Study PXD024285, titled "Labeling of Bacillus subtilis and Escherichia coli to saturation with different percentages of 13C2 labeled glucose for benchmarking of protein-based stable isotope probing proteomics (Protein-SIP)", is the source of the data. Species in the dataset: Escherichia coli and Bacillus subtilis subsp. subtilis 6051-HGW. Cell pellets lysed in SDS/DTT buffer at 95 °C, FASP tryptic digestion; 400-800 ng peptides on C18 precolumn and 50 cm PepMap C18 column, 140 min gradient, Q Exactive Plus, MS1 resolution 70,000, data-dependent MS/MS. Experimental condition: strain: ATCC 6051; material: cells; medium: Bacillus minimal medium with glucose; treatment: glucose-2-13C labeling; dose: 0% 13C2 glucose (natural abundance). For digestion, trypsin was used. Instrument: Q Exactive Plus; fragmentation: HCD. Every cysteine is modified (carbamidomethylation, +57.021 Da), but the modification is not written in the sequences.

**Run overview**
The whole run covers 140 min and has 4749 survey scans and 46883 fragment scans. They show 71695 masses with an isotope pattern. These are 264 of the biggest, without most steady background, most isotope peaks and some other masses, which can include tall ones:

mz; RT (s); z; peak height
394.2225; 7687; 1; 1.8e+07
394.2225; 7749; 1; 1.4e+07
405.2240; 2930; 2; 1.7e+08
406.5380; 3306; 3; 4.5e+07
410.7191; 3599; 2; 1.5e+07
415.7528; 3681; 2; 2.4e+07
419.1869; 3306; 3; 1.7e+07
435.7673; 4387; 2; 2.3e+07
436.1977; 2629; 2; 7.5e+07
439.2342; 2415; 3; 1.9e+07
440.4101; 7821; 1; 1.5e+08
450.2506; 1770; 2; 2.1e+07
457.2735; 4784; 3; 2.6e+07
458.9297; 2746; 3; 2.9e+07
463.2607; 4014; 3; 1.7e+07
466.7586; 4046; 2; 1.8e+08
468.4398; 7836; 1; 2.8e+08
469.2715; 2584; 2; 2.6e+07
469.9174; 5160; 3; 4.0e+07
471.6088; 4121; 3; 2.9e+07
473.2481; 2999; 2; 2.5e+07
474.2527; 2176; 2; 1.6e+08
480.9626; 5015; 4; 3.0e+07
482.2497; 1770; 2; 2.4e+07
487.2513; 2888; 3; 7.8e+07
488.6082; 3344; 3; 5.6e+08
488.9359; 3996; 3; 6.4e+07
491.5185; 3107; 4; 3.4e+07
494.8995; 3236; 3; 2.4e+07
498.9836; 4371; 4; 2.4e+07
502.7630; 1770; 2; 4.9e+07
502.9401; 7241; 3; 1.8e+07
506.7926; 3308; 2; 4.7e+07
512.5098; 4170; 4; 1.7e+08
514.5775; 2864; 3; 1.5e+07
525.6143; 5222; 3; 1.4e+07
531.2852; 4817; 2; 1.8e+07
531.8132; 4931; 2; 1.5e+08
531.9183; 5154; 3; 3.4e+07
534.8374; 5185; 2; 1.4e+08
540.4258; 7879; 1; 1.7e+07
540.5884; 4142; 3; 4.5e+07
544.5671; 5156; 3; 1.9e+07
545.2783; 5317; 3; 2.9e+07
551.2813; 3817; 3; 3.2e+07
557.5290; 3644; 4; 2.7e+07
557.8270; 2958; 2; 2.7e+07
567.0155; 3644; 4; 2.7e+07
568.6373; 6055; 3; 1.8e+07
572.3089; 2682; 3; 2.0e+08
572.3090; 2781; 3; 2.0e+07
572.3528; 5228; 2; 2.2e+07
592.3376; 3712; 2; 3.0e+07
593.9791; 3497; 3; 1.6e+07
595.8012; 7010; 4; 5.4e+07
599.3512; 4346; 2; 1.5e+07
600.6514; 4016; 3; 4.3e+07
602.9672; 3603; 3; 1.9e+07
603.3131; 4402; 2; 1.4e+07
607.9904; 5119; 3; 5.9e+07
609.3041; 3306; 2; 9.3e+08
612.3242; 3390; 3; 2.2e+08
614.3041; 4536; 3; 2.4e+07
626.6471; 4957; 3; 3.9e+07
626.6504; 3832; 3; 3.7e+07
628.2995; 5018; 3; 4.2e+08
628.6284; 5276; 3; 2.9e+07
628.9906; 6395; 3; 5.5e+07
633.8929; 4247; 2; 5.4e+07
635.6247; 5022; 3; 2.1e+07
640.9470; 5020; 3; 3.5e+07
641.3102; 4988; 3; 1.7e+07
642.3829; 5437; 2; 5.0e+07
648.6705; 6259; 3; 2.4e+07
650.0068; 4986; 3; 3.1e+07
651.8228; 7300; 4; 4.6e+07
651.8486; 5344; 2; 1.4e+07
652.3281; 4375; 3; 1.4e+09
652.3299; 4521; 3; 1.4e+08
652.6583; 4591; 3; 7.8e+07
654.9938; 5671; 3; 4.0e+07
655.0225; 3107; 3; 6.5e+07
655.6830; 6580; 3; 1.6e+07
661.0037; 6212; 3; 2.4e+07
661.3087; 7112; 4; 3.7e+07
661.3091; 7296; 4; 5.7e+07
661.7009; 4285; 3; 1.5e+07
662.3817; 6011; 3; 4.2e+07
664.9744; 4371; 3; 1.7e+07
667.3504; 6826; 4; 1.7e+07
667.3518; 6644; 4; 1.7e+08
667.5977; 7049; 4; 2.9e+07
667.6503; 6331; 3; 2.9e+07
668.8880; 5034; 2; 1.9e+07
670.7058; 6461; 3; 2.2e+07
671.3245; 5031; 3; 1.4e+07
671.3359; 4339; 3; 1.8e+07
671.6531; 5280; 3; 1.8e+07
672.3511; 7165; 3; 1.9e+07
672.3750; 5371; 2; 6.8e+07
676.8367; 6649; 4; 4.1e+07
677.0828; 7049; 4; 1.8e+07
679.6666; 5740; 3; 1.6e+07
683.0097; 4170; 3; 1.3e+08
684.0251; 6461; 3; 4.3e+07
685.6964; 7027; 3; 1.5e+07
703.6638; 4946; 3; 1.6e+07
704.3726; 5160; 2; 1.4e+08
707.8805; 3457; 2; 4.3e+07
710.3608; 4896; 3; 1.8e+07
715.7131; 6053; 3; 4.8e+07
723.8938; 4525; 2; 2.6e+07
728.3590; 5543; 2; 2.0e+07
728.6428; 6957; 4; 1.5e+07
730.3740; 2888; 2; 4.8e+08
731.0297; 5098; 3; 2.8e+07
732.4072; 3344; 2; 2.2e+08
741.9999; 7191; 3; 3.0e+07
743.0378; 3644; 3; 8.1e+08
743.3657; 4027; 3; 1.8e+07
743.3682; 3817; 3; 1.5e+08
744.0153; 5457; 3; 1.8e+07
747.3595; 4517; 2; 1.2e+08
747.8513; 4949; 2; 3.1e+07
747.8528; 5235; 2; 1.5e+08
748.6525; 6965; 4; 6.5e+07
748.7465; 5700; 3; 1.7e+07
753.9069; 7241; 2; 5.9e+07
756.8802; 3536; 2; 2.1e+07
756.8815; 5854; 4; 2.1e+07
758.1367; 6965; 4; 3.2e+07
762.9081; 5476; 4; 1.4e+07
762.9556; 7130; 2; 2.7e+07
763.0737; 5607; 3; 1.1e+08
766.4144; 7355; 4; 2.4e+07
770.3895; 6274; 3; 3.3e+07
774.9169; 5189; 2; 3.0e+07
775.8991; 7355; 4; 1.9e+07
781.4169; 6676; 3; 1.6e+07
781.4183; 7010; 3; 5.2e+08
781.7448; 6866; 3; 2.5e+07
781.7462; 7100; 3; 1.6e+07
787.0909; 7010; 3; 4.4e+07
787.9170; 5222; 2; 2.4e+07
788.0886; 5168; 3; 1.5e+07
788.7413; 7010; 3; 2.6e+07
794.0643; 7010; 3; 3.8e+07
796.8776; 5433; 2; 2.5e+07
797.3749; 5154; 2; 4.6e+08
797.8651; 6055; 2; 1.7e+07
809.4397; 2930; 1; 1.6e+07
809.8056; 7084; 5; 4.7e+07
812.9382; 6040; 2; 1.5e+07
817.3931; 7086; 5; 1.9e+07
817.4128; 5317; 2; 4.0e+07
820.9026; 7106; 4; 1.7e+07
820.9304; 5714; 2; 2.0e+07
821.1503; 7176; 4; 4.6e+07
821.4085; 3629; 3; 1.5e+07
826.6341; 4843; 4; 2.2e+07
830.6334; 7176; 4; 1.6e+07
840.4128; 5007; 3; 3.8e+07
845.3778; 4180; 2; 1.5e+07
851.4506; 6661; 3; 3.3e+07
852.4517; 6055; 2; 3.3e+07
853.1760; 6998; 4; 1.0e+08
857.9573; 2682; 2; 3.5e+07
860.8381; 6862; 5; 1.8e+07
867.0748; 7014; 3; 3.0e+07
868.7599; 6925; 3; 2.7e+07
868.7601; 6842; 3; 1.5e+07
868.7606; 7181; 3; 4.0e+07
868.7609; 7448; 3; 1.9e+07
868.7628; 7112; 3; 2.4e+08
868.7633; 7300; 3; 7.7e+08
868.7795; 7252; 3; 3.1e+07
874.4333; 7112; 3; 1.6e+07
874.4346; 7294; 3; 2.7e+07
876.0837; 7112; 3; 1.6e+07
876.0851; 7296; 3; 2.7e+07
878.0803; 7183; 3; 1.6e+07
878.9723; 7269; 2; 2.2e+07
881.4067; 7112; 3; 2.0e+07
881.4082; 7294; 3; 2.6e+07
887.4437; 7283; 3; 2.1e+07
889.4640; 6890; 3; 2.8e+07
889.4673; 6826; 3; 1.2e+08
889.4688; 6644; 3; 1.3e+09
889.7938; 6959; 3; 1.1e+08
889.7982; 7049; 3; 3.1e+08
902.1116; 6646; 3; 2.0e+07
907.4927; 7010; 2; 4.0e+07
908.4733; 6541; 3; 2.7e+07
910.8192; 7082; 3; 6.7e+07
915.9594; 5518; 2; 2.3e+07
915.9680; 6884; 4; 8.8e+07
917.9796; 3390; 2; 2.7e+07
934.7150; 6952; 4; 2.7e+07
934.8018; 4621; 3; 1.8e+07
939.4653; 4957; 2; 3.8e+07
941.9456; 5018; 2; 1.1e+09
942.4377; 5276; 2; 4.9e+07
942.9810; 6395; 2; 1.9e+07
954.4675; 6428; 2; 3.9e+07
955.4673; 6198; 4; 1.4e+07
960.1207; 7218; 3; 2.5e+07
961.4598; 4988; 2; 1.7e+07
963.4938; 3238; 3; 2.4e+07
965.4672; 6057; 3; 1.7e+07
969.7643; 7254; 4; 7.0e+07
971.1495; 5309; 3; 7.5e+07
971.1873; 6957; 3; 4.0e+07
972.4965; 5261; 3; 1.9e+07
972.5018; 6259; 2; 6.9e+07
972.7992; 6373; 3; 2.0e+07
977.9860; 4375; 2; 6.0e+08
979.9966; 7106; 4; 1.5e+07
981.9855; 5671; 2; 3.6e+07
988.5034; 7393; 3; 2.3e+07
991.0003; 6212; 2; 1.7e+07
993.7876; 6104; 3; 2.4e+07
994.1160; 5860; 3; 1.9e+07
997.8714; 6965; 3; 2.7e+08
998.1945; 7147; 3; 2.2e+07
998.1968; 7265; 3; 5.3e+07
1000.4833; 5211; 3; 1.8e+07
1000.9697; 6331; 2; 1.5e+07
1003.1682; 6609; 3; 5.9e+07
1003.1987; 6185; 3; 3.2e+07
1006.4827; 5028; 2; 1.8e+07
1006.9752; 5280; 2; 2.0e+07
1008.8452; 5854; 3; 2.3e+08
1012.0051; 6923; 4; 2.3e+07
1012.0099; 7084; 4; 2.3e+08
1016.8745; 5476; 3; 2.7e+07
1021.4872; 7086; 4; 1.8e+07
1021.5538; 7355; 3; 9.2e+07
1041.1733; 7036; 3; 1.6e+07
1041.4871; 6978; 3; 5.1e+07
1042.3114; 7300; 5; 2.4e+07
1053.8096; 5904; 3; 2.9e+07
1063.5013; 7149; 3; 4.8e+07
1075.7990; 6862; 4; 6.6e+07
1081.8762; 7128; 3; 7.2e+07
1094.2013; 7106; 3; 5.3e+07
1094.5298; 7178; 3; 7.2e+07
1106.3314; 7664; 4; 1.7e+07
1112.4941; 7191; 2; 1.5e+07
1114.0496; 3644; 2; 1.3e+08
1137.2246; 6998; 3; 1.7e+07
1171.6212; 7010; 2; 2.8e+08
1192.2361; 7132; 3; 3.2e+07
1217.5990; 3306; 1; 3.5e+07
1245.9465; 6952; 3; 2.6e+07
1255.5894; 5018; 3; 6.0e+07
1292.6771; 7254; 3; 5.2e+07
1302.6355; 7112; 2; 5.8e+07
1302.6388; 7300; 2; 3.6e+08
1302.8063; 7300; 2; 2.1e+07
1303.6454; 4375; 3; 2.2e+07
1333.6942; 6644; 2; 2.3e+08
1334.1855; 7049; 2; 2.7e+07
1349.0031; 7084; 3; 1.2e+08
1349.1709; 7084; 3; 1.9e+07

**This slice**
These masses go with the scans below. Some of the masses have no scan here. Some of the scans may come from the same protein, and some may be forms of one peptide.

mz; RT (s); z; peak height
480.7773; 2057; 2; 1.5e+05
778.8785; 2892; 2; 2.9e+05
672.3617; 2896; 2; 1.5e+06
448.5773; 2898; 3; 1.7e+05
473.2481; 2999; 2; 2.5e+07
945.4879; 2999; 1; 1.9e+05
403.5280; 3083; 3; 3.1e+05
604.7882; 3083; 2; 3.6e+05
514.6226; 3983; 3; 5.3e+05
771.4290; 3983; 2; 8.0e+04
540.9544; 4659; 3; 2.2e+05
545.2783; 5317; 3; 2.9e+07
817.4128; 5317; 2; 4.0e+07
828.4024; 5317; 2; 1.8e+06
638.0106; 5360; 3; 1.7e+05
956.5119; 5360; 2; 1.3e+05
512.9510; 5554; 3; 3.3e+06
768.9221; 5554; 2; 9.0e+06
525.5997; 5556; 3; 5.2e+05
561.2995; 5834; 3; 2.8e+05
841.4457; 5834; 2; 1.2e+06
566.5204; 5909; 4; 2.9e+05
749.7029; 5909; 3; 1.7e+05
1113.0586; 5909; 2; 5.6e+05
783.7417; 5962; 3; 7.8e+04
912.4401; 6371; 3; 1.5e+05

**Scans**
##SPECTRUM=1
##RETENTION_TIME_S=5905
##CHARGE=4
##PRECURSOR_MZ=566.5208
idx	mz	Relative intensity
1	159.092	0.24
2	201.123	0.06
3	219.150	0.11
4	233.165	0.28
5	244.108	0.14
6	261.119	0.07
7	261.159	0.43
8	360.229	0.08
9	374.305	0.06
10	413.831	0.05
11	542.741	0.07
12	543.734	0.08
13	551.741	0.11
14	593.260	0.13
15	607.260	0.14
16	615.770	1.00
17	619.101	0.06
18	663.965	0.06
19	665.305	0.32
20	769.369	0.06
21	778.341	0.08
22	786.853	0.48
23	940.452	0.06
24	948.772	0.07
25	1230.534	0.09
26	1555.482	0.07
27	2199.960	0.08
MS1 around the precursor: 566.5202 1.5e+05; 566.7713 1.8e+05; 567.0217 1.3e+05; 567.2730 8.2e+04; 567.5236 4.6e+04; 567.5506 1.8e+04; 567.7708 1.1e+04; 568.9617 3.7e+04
Annotated peaks: 159.092: W immonium; 201.123: internal-VT; 233.165: a2; 244.108: internal-GW; 261.119: y2; 261.159: b2; 360.229: b3; 607.260: y10-NH3++; 615.770: y10++; 665.305: y11++; 778.341: y13-NH3++; 786.853: y13++; 1230.534: y10
Shortlist: {"IFVTTEGWVPIYEKDSVNQ with a calcium ion in place of two protons (+37.947 Da) (unlocalised)": 0.40}

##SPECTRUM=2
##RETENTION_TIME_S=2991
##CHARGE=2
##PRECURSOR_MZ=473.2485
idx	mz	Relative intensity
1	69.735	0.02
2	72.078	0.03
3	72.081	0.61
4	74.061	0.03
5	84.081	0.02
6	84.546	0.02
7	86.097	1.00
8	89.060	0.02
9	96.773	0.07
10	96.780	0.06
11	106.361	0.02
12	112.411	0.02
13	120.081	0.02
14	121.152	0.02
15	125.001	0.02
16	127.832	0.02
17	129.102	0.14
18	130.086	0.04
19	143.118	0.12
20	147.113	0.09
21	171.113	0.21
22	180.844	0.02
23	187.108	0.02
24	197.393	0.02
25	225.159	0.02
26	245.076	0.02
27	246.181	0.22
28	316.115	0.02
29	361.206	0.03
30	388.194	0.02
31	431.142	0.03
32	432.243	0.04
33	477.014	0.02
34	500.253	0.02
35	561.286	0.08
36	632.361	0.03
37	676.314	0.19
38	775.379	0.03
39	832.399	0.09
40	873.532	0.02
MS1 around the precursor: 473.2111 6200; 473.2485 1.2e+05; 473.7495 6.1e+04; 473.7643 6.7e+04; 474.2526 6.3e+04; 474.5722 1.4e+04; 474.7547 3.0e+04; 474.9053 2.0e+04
Annotated peaks: 72.081: V immonium; 84.081: K-NH3 immonium; 86.097: L/I immonium; 129.102: y1-H2O; 130.086: y1-NH3; 143.118: a2; 147.113: y1; 171.113: b2; 245.076: internal-DE; 246.181: y2; 316.115: internal-DEA; 361.206: y3; 388.194: y7++; 431.142: internal-DEAD; 432.243: y4; 561.286: y5; 676.314: y6; 775.379: y7; 832.399: y8
Shortlist: {"LGVDEADVK": 0.99}

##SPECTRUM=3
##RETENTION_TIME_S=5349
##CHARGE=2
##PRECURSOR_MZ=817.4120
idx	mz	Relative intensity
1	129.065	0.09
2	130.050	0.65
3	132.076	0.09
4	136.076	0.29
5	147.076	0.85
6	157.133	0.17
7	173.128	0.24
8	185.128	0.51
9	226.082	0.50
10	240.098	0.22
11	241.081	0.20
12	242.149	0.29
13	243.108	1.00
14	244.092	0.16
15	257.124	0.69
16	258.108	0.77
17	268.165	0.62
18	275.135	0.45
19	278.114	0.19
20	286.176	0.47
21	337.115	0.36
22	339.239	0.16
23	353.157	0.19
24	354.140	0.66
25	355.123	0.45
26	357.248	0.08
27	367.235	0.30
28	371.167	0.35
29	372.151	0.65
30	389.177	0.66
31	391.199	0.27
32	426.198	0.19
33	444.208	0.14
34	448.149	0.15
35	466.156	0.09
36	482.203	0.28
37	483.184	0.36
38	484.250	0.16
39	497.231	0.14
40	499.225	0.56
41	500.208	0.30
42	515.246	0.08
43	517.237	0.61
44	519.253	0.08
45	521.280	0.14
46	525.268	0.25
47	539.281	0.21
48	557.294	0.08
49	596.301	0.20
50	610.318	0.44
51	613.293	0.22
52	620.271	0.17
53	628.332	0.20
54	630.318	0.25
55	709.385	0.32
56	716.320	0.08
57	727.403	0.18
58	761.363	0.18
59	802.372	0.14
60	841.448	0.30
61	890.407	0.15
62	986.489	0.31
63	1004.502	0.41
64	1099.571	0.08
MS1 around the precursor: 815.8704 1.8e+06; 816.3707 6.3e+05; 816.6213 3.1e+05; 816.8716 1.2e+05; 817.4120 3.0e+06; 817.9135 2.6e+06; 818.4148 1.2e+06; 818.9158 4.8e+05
Annotated peaks: 129.065: y1-H2O; 130.050: y1-NH3; 136.076: Y immonium; 147.076: y1; 157.133: a2; 185.128: b2; 242.149: internal-IQ; 243.108: internal-QN; 244.092: internal-GDA; 257.124: y2-H2O; 258.108: y2-NH3; 268.165: b3-H2O; 275.135: y2; 278.114: internal-NY; 286.176: b3; 367.235: b4-H2O; 371.167: y3-H2O; 372.151: y3-NH3; 389.177: y3; 391.199: internal-NYI; 484.250: internal-IQNQ; 499.225: y4-H2O; 500.208: y4-NH3; 517.237: y4; 519.253: internal-NYIQ; 539.281: b6-H2O; 557.294: b6; 610.318: b7-H2O; 613.293: y5-NH3; 628.332: b7; 630.318: y5; 709.385: b8-H2O; 727.403: b8; 841.448: b9; 890.407: y7-NH3; 986.489: b10-H2O; 1004.502: b10; 1099.571: b11-H2O
Shortlist: {"IATVGDAVNYIQNQQ": 0.99}

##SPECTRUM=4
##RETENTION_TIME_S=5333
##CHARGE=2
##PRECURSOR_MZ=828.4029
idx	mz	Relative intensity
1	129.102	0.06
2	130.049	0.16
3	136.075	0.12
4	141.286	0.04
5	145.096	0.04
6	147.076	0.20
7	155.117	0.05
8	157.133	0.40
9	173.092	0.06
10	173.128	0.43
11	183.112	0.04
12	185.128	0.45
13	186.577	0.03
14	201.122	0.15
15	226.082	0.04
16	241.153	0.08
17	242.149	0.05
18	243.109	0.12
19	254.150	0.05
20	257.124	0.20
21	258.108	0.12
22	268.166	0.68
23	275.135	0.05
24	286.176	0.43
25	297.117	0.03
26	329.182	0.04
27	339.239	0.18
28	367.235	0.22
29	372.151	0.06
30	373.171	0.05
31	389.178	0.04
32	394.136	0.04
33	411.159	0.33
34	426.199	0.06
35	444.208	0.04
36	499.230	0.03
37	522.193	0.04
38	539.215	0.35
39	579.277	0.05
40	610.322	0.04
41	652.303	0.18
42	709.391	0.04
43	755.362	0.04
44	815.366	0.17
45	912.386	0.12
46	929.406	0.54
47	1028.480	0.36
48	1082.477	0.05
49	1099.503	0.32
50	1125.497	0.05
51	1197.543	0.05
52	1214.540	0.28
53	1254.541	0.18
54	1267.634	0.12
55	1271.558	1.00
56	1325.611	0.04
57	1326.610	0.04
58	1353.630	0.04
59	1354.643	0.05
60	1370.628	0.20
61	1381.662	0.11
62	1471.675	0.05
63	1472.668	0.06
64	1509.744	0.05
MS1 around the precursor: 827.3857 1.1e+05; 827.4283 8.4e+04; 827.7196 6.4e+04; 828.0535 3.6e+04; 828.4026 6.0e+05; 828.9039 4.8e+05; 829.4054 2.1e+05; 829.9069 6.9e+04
Annotated peaks: nothing assigned
Shortlist: unidentified

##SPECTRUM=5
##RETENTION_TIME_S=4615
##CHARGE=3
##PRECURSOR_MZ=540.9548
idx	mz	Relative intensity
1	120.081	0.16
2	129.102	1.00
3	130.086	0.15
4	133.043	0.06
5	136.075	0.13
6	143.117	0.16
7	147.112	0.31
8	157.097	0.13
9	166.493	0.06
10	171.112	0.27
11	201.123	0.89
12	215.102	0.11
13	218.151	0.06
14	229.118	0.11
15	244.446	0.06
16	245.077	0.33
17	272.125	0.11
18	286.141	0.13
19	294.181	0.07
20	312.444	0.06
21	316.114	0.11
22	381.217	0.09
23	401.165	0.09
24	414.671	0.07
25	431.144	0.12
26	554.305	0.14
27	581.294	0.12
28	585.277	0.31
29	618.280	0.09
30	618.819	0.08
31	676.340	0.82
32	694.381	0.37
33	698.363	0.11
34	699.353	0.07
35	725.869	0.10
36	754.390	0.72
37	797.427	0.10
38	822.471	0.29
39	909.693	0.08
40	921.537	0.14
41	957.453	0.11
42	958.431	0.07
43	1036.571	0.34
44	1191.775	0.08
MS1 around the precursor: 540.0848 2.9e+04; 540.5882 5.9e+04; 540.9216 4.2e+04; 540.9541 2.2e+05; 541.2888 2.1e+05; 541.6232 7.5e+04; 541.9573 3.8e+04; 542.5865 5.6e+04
Against scan 2, the neutral mass is about 675.36 Da heavier. Recurring here: that scan's b2 and y1. Moved by the same mass, divided by the ion's charge: scan 2's y2 to 921.537 (y8 here), y3 to 1036.571 (y9 here), y7++ to 725.869 (y13++ here).
Annotated peaks: 120.081: F immonium; 129.102: y1-H2O; 130.086: y1-NH3; 143.117: a2; 147.112: y1; 157.097: internal-GV; 171.112: b2; 215.102: internal-VD; 245.077: internal-DE; 272.125: internal-GVD; 286.141: internal-ADV; 294.181: y2; 316.114: internal-DEA; 381.217: y3; 401.165: internal-GVDE; 554.305: y10++; 581.294: y5; 585.277: b6; 618.819: y11++; 676.340: y12++; 694.381: y6; 725.869: y13++; 754.390: y14++; 822.471: y7; 921.537: y8; 1036.571: y9
Shortlist: {"LGVDEADVKLEASFK": 0.99}

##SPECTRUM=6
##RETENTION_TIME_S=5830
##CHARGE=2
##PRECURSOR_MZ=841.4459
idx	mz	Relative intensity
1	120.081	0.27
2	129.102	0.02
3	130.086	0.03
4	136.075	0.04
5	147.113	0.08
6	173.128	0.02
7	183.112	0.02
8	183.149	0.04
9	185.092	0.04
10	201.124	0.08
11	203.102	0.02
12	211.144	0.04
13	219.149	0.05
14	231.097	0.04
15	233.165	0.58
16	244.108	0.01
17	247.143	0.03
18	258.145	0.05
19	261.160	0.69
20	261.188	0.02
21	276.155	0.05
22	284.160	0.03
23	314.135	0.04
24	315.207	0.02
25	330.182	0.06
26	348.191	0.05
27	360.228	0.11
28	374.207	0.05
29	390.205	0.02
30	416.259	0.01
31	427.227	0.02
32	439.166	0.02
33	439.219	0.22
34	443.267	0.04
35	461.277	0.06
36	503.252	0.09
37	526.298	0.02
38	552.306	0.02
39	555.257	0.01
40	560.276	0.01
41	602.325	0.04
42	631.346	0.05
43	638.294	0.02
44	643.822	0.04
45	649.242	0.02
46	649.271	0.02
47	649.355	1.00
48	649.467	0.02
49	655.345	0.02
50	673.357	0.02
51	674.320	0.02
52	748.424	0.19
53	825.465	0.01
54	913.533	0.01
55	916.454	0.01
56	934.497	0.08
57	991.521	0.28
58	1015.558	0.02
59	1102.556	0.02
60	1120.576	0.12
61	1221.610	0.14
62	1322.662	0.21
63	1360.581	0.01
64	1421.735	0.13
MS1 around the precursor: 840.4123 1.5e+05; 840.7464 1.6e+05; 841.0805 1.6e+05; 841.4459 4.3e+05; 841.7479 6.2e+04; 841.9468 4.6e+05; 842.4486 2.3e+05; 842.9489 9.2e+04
Annotated peaks: 120.081: F immonium; 129.102: y1-H2O; 130.086: y1-NH3; 136.075: Y immonium; 147.113: y1; 173.128: internal-VT-CO; 183.112: internal-VT-H2O; 183.149: internal-PI-CO; 185.092: internal-TT-H2O; 201.124: internal-VT; 203.102: internal-TT; 211.144: internal-PI; 219.149: internal-FV-CO; 231.097: internal-TE; 233.165: a2; 244.108: internal-GW; 247.143: internal-FV; 258.145: y2-H2O; 261.160: b2; 276.155: y2; 330.182: internal-FVT-H2O; 348.191: internal-FVT; 360.228: b3; 374.207: internal-PIY; 439.219: y3; 443.267: b4-H2O; 461.277: b4; 503.252: internal-PIYE; 552.306: y4; 631.346: y5-H2O; 649.355: y5; 673.357: b6-H2O; 748.424: y6; 916.454: b8-H2O; 934.497: y7; 991.521: y8; 1102.556: y9-H2O; 1120.576: y9; 1221.610: y10; 1322.662: y11; 1421.735: y12
Shortlist: {"IFVTTEGWVPIYEK": 0.99}

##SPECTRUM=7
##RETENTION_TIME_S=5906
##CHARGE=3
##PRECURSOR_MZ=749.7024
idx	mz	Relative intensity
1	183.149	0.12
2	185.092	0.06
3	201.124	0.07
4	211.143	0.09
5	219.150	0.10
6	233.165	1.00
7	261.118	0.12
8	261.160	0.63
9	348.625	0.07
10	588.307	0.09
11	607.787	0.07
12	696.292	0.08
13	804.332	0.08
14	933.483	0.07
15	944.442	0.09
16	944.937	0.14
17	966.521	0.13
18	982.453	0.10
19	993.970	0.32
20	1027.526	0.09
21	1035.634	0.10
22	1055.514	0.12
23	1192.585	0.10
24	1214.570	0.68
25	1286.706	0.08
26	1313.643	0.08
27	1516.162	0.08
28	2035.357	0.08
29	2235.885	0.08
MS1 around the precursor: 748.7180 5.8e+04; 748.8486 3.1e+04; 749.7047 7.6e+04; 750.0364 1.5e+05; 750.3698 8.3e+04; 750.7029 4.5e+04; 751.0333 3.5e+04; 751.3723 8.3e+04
Annotated peaks: 183.149: internal-PI-CO; 201.124: internal-VT; 211.143: internal-PI; 233.165: a2; 261.118: y2; 261.160: b2; 607.787: y10++; 944.442: b16++; 944.937: b16++ isotope; 993.970: y17++; 1214.570: y10; 1313.643: y11
Shortlist: {"IFVTTEGWVPIYEKDSVNQ with a sodium ion in place of a proton (+21.982 Da); the site is not settled": 0.40}

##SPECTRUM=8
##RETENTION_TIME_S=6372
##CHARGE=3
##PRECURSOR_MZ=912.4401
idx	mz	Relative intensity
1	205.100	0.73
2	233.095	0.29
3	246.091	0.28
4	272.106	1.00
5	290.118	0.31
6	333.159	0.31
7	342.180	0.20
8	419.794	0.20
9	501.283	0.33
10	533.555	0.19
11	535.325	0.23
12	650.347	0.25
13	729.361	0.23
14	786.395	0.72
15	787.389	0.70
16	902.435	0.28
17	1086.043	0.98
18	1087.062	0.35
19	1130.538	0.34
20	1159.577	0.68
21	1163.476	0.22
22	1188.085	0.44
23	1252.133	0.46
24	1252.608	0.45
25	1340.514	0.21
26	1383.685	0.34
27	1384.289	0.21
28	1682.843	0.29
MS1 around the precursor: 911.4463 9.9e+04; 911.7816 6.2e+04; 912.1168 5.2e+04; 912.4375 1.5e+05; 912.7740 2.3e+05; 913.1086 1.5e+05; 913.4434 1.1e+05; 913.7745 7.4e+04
Annotated peaks: 205.100: a2; 233.095: b2; 272.106: b3-H2O; 290.118: b3; 333.159: internal-GAGF; 535.325: y4; 650.347: y5; 1086.043: y19++; 1159.577: y20++; 1188.085: y21++; 1383.685: y11
Shortlist: {"MTGAGFGGCTISIVKDEFVDDFIQK": 0.90}

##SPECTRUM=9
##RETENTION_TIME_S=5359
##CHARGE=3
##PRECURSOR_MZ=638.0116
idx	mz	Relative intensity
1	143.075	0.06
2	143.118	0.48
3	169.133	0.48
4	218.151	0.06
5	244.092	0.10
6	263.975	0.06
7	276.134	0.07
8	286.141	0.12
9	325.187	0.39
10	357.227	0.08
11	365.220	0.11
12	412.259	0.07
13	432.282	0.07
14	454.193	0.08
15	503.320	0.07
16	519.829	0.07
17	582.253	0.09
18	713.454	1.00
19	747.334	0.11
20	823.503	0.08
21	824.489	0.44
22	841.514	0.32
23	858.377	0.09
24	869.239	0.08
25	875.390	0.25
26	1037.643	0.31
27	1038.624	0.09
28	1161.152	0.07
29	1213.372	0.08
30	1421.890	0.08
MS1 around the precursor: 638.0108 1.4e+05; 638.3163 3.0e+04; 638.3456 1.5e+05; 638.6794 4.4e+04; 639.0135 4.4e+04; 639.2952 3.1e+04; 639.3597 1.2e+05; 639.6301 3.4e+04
Annotated peaks: 143.118: a2; 218.151: y2; 244.092: internal-DQ; 276.134: internal-FQ; 286.141: b3; 325.187: internal-QPV; 357.227: y7++; 412.259: y8-H2O++; 432.282: y4; 454.193: b5-NH3; 503.320: y5; 582.253: b6-H2O; 713.454: y7; 747.334: b7; 823.503: y8-H2O; 824.489: y8-NH3; 841.514: y8; 858.377: b8-NH3; 875.390: b8; 1037.643: y10
Shortlist: {"GIDQGEFQPVQPLATIAK": 0.90}

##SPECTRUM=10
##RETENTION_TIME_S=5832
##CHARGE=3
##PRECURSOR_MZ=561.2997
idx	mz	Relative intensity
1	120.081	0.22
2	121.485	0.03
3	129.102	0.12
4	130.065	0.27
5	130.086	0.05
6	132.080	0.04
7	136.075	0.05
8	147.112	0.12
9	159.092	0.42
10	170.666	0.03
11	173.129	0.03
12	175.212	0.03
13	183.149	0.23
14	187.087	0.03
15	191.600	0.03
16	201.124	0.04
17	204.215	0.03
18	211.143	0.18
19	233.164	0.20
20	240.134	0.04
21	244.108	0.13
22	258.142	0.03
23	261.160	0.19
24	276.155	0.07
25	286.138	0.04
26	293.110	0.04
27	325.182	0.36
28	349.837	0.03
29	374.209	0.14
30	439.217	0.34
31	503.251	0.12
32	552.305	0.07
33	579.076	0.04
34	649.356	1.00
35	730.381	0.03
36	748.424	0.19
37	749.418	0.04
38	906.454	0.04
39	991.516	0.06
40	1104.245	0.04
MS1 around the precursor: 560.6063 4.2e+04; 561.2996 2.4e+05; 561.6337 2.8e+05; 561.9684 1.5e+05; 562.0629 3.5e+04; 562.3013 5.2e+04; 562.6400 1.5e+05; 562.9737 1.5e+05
The same neutral mass as scan 6, at another charge and at about the same time. Shared peaks include that scan's b2, y1, y2, y3, y4, y5, y6 and y8.
Annotated peaks: 120.081: F immonium; 129.102: y1-H2O; 130.086: y1-NH3; 136.075: Y immonium; 147.112: y1; 159.092: W immonium; 173.129: internal-VT-CO; 183.149: internal-PI-CO; 201.124: internal-VT; 211.143: internal-PI; 233.164: a2; 244.108: internal-GW; 258.142: y2-H2O; 261.160: b2; 276.155: y2; 293.110: internal-YE; 325.182: y5++; 374.209: internal-PIY; 439.217: y3; 503.251: internal-PIYE; 552.305: y4; 649.356: y5; 730.381: b7-H2O; 748.424: y6; 991.516: y8
Shortlist: {"IFVTTEGWVPIYEK": 0.99}

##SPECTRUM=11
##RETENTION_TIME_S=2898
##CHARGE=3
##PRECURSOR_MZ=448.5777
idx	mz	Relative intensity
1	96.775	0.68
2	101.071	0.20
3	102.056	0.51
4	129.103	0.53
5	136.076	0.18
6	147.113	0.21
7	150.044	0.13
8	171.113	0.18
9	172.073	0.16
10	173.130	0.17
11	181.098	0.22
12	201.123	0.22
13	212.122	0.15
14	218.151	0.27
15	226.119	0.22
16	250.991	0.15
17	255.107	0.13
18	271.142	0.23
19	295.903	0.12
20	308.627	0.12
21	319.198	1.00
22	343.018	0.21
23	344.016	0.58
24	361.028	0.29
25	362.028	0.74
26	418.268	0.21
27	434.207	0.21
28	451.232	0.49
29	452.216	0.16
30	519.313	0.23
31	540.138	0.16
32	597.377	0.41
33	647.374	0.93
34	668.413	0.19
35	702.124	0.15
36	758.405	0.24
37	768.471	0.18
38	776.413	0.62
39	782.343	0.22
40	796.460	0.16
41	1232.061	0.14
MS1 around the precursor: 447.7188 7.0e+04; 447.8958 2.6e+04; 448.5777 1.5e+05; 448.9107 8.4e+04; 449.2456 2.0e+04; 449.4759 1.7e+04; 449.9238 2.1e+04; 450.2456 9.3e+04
Annotated peaks: 102.056: E immonium; 129.103: a2; 147.113: y1; 172.073: internal-GN; 201.123: y2-NH3; 218.151: y2; 271.142: b3; 319.198: y3; 418.268: y4; 451.232: b5-H2O; 452.216: b5-NH3; 519.313: y5; 647.374: y7; 758.405: y8-H2O; 776.413: y8
Shortlist: {"VGNPTVEGATVTAK": 0.99}

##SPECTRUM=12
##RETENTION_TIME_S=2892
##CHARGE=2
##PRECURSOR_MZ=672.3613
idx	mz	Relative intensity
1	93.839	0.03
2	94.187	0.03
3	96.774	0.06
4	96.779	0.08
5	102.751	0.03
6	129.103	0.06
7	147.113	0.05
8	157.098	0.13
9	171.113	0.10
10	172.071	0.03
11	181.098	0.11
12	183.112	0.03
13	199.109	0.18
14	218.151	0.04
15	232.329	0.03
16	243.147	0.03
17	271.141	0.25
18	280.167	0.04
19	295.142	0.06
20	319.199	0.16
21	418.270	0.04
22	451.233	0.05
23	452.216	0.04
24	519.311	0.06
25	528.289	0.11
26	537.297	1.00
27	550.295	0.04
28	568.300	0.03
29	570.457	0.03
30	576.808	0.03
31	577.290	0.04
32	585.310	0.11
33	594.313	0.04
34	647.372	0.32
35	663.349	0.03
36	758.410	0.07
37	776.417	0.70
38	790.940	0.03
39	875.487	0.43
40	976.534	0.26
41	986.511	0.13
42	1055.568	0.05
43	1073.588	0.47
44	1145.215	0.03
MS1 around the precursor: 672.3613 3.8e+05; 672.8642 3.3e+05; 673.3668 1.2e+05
Same neutral mass as scan 11, at another charge and at about the same time. Shared peaks include that scan's b3, y1, y2, y3, y4, y5, y7 and y8.
Annotated peaks: 129.103: a2; 147.113: y1; 157.098: b2; 171.113: internal-PT-CO; 172.071: internal-GN; 181.098: internal-PT-H2O; 199.109: internal-PT; 218.151: y2; 243.147: a3; 271.141: b3; 319.199: y3; 418.270: y4; 451.233: b5-H2O; 452.216: b5-NH3; 519.311: y5; 528.289: y11-H2O++; 537.297: y11++; 550.295: b6-H2O; 585.310: y12-H2O++; 594.313: y12++; 647.372: y7; 758.410: y8-H2O; 776.417: y8; 875.487: y9; 976.534: y10; 1055.568: y11-H2O; 1073.588: y11
Shortlist: {"VGNPTVEGATVTAK": 0.99}

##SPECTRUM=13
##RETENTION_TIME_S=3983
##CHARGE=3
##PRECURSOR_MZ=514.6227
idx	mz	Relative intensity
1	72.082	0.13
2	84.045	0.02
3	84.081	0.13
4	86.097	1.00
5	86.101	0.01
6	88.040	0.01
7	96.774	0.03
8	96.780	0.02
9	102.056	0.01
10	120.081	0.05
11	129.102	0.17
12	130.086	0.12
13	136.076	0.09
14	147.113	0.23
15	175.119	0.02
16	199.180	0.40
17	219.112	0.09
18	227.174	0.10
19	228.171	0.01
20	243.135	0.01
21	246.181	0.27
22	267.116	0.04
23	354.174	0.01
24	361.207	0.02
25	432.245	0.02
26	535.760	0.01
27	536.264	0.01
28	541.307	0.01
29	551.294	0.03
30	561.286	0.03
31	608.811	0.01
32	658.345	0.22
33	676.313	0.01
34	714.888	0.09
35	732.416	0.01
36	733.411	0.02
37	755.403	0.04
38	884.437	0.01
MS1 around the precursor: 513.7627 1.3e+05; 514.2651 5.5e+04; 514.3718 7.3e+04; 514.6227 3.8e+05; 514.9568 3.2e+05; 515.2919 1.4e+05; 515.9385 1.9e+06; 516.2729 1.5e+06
Compared with scan 2, this peptide measures about 596.36 Da heavier. Recurring here: scan 2's y1, y2, y3, y4, y5 and y6.
Annotated peaks: 72.082: V immonium; 84.045: E-H2O immonium; 84.081: K-NH3 immonium; 86.097: L/I immonium; 88.040: D immonium; 102.056: E immonium; 129.102: y1-H2O; 130.086: y1-NH3; 147.113: y1; 199.180: a2; 227.174: b2; 228.171: y2-H2O; 246.181: y2; 361.207: y3; 432.245: y4; 551.294: y10++; 561.286: y5; 608.811: y11++; 658.345: y12++; 676.313: y6; 714.888: y13++
Shortlist: {"IIVDRLGVDEADVK": 0.99}

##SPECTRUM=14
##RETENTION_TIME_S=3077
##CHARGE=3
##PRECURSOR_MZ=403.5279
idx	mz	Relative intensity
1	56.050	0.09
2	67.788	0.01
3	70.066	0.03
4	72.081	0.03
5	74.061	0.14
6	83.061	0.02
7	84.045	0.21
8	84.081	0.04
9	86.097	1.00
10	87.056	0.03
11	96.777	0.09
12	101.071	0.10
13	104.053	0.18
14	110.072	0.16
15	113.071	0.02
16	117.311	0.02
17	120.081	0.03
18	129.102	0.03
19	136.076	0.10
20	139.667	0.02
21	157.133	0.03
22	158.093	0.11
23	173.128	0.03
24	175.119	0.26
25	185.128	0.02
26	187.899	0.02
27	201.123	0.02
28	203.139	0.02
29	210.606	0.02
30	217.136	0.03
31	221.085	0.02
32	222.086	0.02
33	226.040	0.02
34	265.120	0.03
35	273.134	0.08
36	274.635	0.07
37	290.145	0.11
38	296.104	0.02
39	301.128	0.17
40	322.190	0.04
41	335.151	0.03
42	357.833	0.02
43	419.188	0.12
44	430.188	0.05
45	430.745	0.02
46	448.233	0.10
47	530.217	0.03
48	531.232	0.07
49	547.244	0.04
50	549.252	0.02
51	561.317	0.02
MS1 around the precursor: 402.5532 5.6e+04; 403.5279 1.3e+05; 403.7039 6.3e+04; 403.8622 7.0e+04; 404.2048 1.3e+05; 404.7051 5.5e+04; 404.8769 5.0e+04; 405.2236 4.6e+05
Annotated peaks: 74.061: T immonium; 84.045: E-H2O immonium; 86.097: L/I immonium; 101.071: Q immonium; 110.072: H immonium; 120.081: F immonium; 136.076: Y immonium; 158.093: y1-NH3; 175.119: y1; 265.120: y4-H2O++; 273.134: a2; 290.145: y2; 301.128: b2; 419.188: y3; 430.188: b3-H2O; 530.217: y4-NH3; 531.232: b4-H2O; 547.244: y4; 549.252: b4
Shortlist: {"HYFTLQEDR": 0.99}

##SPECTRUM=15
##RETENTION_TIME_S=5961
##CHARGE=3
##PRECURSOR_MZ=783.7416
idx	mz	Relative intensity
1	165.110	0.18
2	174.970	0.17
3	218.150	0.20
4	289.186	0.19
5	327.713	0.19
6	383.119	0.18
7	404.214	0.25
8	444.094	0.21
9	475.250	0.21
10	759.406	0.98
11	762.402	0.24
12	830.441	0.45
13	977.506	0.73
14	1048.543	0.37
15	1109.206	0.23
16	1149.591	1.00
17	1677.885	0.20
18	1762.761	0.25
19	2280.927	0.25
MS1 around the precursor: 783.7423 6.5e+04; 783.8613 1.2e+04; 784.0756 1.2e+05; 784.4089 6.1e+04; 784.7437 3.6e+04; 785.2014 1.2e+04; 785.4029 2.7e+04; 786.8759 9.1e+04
Annotated peaks: 218.150: y2; 289.186: y3; 404.214: y4; 475.250: y5; 759.406: b7; 830.441: y8; 977.506: y9; 1048.543: y10; 1149.591: y11
Shortlist: {"KM[Oxidation]LADLAVNDLTAFNQLADAAK": 0.90}

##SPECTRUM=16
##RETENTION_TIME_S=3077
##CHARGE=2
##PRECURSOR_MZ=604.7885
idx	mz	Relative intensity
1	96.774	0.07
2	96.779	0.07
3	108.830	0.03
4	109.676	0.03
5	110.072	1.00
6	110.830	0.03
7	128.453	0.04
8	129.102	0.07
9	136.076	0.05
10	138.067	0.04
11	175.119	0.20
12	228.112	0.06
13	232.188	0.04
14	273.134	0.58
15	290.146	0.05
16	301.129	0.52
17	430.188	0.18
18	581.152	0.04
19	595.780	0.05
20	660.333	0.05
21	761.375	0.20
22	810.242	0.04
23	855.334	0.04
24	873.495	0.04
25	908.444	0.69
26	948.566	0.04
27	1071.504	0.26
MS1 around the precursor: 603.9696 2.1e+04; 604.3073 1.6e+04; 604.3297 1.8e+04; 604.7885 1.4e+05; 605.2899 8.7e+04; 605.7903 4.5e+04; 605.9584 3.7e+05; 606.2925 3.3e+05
The same neutral mass as scan 14, in a different charge state and at about the same time. The peaks in common include that scan's b2, y1 and y2.
Annotated peaks: 110.072: H immonium; 136.076: Y immonium; 175.119: y1; 273.134: a2; 290.146: y2; 301.129: b2; 430.188: b3-H2O; 595.780: parent-H2O++; 660.333: y5; 761.375: y6; 908.444: y7; 1071.504: y8
Shortlist: {"HYFTLQEDR": 0.99}

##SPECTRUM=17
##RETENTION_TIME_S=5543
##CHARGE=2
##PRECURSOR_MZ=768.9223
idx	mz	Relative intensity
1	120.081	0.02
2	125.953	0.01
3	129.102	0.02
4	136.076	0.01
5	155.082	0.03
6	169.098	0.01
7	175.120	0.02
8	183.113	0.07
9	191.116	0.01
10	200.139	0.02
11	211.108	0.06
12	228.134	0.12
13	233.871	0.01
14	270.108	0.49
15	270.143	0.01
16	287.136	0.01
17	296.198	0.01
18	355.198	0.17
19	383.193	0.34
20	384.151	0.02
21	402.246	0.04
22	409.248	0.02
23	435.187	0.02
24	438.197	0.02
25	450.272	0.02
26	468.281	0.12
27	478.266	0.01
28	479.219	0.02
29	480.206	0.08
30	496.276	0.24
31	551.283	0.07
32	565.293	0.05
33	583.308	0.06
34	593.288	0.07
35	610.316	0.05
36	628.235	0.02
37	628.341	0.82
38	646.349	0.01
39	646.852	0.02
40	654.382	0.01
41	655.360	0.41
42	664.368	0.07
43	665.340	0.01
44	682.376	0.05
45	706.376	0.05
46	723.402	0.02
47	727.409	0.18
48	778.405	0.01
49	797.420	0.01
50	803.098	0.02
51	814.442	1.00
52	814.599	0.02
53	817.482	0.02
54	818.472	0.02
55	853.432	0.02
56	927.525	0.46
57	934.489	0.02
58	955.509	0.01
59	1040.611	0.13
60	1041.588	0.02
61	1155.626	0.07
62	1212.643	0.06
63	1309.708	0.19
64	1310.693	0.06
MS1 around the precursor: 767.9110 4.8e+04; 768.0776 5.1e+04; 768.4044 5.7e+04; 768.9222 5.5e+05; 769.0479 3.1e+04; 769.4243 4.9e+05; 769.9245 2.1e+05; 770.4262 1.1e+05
Annotated peaks: 155.082: internal-PG; 175.120: y1; 200.139: a2; 211.108: b2-NH3; 228.134: b2; 270.108: internal-PGD; 383.193: internal-PGDL; 384.151: internal-NPGD; 402.246: y3; 480.206: b5-NH3; 496.276: internal-PGDLI; 583.308: internal-PGDLIS; 593.288: b6-NH3; 610.316: b6; 628.341: y5; 646.349: y12-H2O++; 646.852: y12-NH3++; 655.360: y12++; 706.376: b7-NH3; 723.402: b7; 727.409: y6; 797.420: y7-NH3; 814.442: y7; 927.525: y8; 1040.611: y9; 1309.708: y12
Shortlist: {"LNPGDLISVPENIR": 0.99}

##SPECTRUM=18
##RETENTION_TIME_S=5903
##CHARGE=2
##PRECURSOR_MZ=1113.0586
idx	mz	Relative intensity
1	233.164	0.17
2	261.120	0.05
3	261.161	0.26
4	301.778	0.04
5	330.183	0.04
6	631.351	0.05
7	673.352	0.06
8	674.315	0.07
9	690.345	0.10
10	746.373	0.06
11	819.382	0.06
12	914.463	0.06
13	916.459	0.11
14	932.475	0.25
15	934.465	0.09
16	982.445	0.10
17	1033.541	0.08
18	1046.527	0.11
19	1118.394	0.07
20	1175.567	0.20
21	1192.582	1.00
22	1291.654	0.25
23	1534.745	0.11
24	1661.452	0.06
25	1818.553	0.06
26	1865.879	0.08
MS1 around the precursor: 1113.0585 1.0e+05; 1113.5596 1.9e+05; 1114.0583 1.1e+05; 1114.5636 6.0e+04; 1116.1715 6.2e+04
Relative to scan 10, the neutral mass is about 543.23 Da heavier. Shared peaks include scan 10's b2. Moved by the same mass: that scan's y1 to 690.345 (y6 here), y2 to 819.382 (y7 here), y3 to 982.445 (y8 here), y5 to 1192.582 (y10 here), y6 to 1291.654 (y11 here).
Annotated peaks: 233.164: a2; 261.120: y2; 261.161: b2; 673.352: b6-H2O; 690.345: y6; 746.373: internal-PIYEKD; 819.382: y7; 916.459: b8-H2O; 934.465: b8; 982.445: y8; 1033.541: b9; 1175.567: y10-NH3; 1192.582: y10; 1291.654: y11; 1534.745: y13; 1865.879: y16
Shortlist: {"IFVTTEGWVPIYEKDSVNQ": 0.99}

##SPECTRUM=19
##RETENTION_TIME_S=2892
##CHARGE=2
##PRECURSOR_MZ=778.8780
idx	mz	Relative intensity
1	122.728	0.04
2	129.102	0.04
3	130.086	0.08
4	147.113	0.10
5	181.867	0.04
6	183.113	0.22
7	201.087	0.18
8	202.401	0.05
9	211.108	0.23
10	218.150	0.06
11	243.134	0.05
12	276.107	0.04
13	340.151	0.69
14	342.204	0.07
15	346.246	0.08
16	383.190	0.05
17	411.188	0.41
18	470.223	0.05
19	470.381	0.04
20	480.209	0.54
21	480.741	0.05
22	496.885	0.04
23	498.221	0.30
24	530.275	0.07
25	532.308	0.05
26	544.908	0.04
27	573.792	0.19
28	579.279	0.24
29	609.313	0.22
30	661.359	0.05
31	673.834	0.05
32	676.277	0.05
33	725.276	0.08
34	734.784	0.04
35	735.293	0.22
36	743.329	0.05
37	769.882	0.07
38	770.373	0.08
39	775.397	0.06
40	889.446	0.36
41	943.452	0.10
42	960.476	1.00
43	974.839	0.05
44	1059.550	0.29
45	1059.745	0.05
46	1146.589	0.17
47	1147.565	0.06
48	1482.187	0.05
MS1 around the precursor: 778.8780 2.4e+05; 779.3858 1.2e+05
Annotated peaks: 129.102: y1-H2O; 130.086: y1-NH3; 147.113: y1; 183.113: a2; 201.087: internal-EA; 211.108: b2; 218.150: y2; 340.151: b3; 346.246: y3; 411.188: b4; 470.223: a5; 480.209: b5-H2O; 480.741: y9++; 498.221: b5; 530.275: y10++; 532.308: y5; 573.792: y11++; 579.279: b6-H2O; 609.313: y12++; 661.359: y6; 673.834: y13++; 769.882: parent-H2O++; 770.373: parent-NH3++; 775.397: y7; 889.446: y8; 943.452: y9-NH3; 960.476: y9; 1059.550: y10; 1146.589: y11
Shortlist: {"[Gln->pyro-Glu]-QVEASVANNEADKAK": 0.99}

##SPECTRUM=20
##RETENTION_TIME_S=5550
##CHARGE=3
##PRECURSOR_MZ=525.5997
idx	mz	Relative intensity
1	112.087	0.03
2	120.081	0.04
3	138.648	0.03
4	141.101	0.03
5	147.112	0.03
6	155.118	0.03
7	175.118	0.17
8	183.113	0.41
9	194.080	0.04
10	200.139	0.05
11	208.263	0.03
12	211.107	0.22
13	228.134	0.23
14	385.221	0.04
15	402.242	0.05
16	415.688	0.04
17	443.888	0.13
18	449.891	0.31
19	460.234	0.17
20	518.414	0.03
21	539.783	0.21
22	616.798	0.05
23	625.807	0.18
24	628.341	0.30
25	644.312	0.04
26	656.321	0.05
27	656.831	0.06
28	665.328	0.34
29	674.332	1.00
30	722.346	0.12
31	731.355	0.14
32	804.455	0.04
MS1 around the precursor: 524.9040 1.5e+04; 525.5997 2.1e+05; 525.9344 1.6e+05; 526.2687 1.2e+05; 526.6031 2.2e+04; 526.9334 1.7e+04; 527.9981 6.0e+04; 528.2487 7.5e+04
Annotated peaks: 112.087: R-NH3 immonium; 175.118: y1; 200.139: a2; 211.107: b2-NH3; 228.134: b2; 385.221: y3-NH3; 402.242: y3; 449.891: y12+++; 616.798: y11-H2O++; 625.807: y11++; 628.341: y5; 665.328: y12-H2O++; 674.332: y12++; 722.346: y13-H2O++; 731.355: y13++
Shortlist: {"LNPGDLISVPENIR, carrying a calcium ion in place of two protons (+37.947 Da) at an undetermined site": 0.40}

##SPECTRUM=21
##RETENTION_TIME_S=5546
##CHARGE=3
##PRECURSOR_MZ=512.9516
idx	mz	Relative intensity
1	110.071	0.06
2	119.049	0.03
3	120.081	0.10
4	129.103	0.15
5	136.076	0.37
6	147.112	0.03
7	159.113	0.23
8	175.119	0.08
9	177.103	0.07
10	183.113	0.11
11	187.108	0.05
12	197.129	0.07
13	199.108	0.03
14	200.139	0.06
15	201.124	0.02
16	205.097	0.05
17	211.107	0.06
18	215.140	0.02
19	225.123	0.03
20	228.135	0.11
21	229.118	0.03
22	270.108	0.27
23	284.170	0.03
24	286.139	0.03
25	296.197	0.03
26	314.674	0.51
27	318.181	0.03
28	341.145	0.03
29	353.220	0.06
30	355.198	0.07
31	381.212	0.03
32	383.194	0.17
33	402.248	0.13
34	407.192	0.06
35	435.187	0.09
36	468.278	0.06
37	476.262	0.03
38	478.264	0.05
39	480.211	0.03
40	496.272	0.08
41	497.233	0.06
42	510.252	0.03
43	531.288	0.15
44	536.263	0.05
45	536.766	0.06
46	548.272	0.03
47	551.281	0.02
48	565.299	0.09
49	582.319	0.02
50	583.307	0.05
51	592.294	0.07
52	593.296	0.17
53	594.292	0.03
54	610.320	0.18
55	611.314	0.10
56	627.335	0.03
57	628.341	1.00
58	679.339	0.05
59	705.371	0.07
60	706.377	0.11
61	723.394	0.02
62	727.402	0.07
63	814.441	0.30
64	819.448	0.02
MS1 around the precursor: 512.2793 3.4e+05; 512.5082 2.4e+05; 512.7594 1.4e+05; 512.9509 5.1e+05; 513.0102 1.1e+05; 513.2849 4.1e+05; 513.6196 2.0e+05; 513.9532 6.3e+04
The same neutral mass as scan 17, at another charge and at about the same time. Recurring here: scan 17's b2, b6, b7, y1, y3, y5, y6 and y7.
Annotated peaks: 159.113: internal-SV-CO; 175.119: y1; 183.113: internal-IS-H2O; 187.108: internal-SV; 197.129: internal-VP; 200.139: a2; 201.124: internal-IS; 211.107: b2-NH3; 228.135: b2; 229.118: internal-DL; 270.108: internal-PGD; 286.139: internal-GDL; 314.674: y5++; 341.145: internal-PEN; 355.198: y6-H2O++; 383.194: internal-PGDL; 402.248: y3; 480.211: b5-NH3; 496.272: internal-PGDLI; 497.233: b5; 531.288: y4; 583.307: internal-PGDLIS; 593.296: b6-NH3; 610.320: b6; 611.314: y5-NH3; 628.341: y5; 706.377: b7-NH3; 723.394: b7; 727.402: y6; 814.441: y7
Shortlist: {"LNPGDLISVPENIR": 0.99}

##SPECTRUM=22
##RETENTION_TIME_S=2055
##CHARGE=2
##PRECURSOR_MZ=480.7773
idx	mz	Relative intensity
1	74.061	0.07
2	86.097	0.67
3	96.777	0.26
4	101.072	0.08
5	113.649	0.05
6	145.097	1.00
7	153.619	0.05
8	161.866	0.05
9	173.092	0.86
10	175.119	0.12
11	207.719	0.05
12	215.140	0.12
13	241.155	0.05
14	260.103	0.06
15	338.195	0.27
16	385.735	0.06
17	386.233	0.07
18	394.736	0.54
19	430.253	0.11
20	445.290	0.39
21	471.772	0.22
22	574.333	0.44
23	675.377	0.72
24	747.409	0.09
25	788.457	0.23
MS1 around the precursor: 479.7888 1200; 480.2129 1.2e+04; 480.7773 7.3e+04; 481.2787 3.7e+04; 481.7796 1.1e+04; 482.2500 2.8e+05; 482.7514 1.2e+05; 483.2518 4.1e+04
Annotated peaks: 74.061: a1; 86.097: L/I immonium; 145.097: a2; 173.092: b2; 175.119: y1; 215.140: internal-LT; 338.195: y6++; 385.735: y7-H2O++; 394.736: y7++; 430.253: y8++; 445.290: y4; 471.772: parent-H2O++; 574.333: y5; 675.377: y6; 788.457: y7
Shortlist: {"TALTEAAKR": 0.99}

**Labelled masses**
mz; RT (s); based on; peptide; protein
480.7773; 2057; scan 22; TALTEAAKR; rpsT
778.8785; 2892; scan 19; [Gln->pyro-Glu]-QVEASVANNEADKAK; rpsT
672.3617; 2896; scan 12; VGNPTVEGATVTAK; rplU
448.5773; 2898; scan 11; VGNPTVEGATVTAK; rplU
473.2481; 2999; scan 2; LGVDEADVK; acpA
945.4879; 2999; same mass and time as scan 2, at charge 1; LGVDEADVK; acpA
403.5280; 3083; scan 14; HYFTLQEDR; mtnD
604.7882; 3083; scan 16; HYFTLQEDR; mtnD
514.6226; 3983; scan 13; IIVDRLGVDEADVK; acpA
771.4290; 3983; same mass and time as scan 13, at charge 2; IIVDRLGVDEADVK; acpA
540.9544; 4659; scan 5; LGVDEADVKLEASFK; acpA
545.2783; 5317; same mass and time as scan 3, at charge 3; IATVGDAVNYIQNQQ; acpA
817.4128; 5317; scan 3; IATVGDAVNYIQNQQ; acpA
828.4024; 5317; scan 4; no label; -
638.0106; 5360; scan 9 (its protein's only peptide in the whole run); GIDQGEFQPVQPLATIAK; yfiR (rests on one peptide)
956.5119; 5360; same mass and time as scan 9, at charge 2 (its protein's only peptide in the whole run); GIDQGEFQPVQPLATIAK; yfiR (rests on one peptide)
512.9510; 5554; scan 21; LNPGDLISVPENIR; mtnD
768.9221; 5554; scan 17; LNPGDLISVPENIR; mtnD
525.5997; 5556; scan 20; LNPGDLISVPENIR with a calcium ion in place of two protons (+37.947 Da) (unlocalised) (only a guess); mtnD, if the peptide is right
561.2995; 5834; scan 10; IFVTTEGWVPIYEK; mtnD
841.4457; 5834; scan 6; IFVTTEGWVPIYEK; mtnD
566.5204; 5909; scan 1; IFVTTEGWVPIYEKDSVNQ + a calcium ion in place of two protons (+37.947 Da) (site open) (only a guess); mtnD, if the peptide is right
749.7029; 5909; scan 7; IFVTTEGWVPIYEKDSVNQ and a sodium ion in place of a proton (+21.982 Da), position not fixed by the fragments (only a guess); mtnD, if the peptide is right
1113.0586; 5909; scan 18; IFVTTEGWVPIYEKDSVNQ; mtnD
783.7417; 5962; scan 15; KM[Oxidation]LADLAVNDLTAFNQLADAAK; rplT
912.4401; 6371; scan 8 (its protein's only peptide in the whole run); MTGAGFGGCTISIVKDEFVDDFIQK; galK (rests on one peptide)

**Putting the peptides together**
- Scans 2, 3, 5 and 13: 4 peptides of Acyl carrier protein (acpA, P80643). These scans cover residues 11-30 and 63-77 of its 77 residues.
- Scans 6, 10, 14, 16, 17, 18 and 21: 4 peptides of Acireductone dioxygenase (mtnD, O31669). These scans cover residues 131-153 and 160-178 of its 178 residues. Scans 1, 7 and 20 may belong here too.
- Scans 19 and 22: 2 peptides of Small ribosomal subunit protein bS20 (rpsT, P21477). These scans cover residues 34-57 of its 88 residues.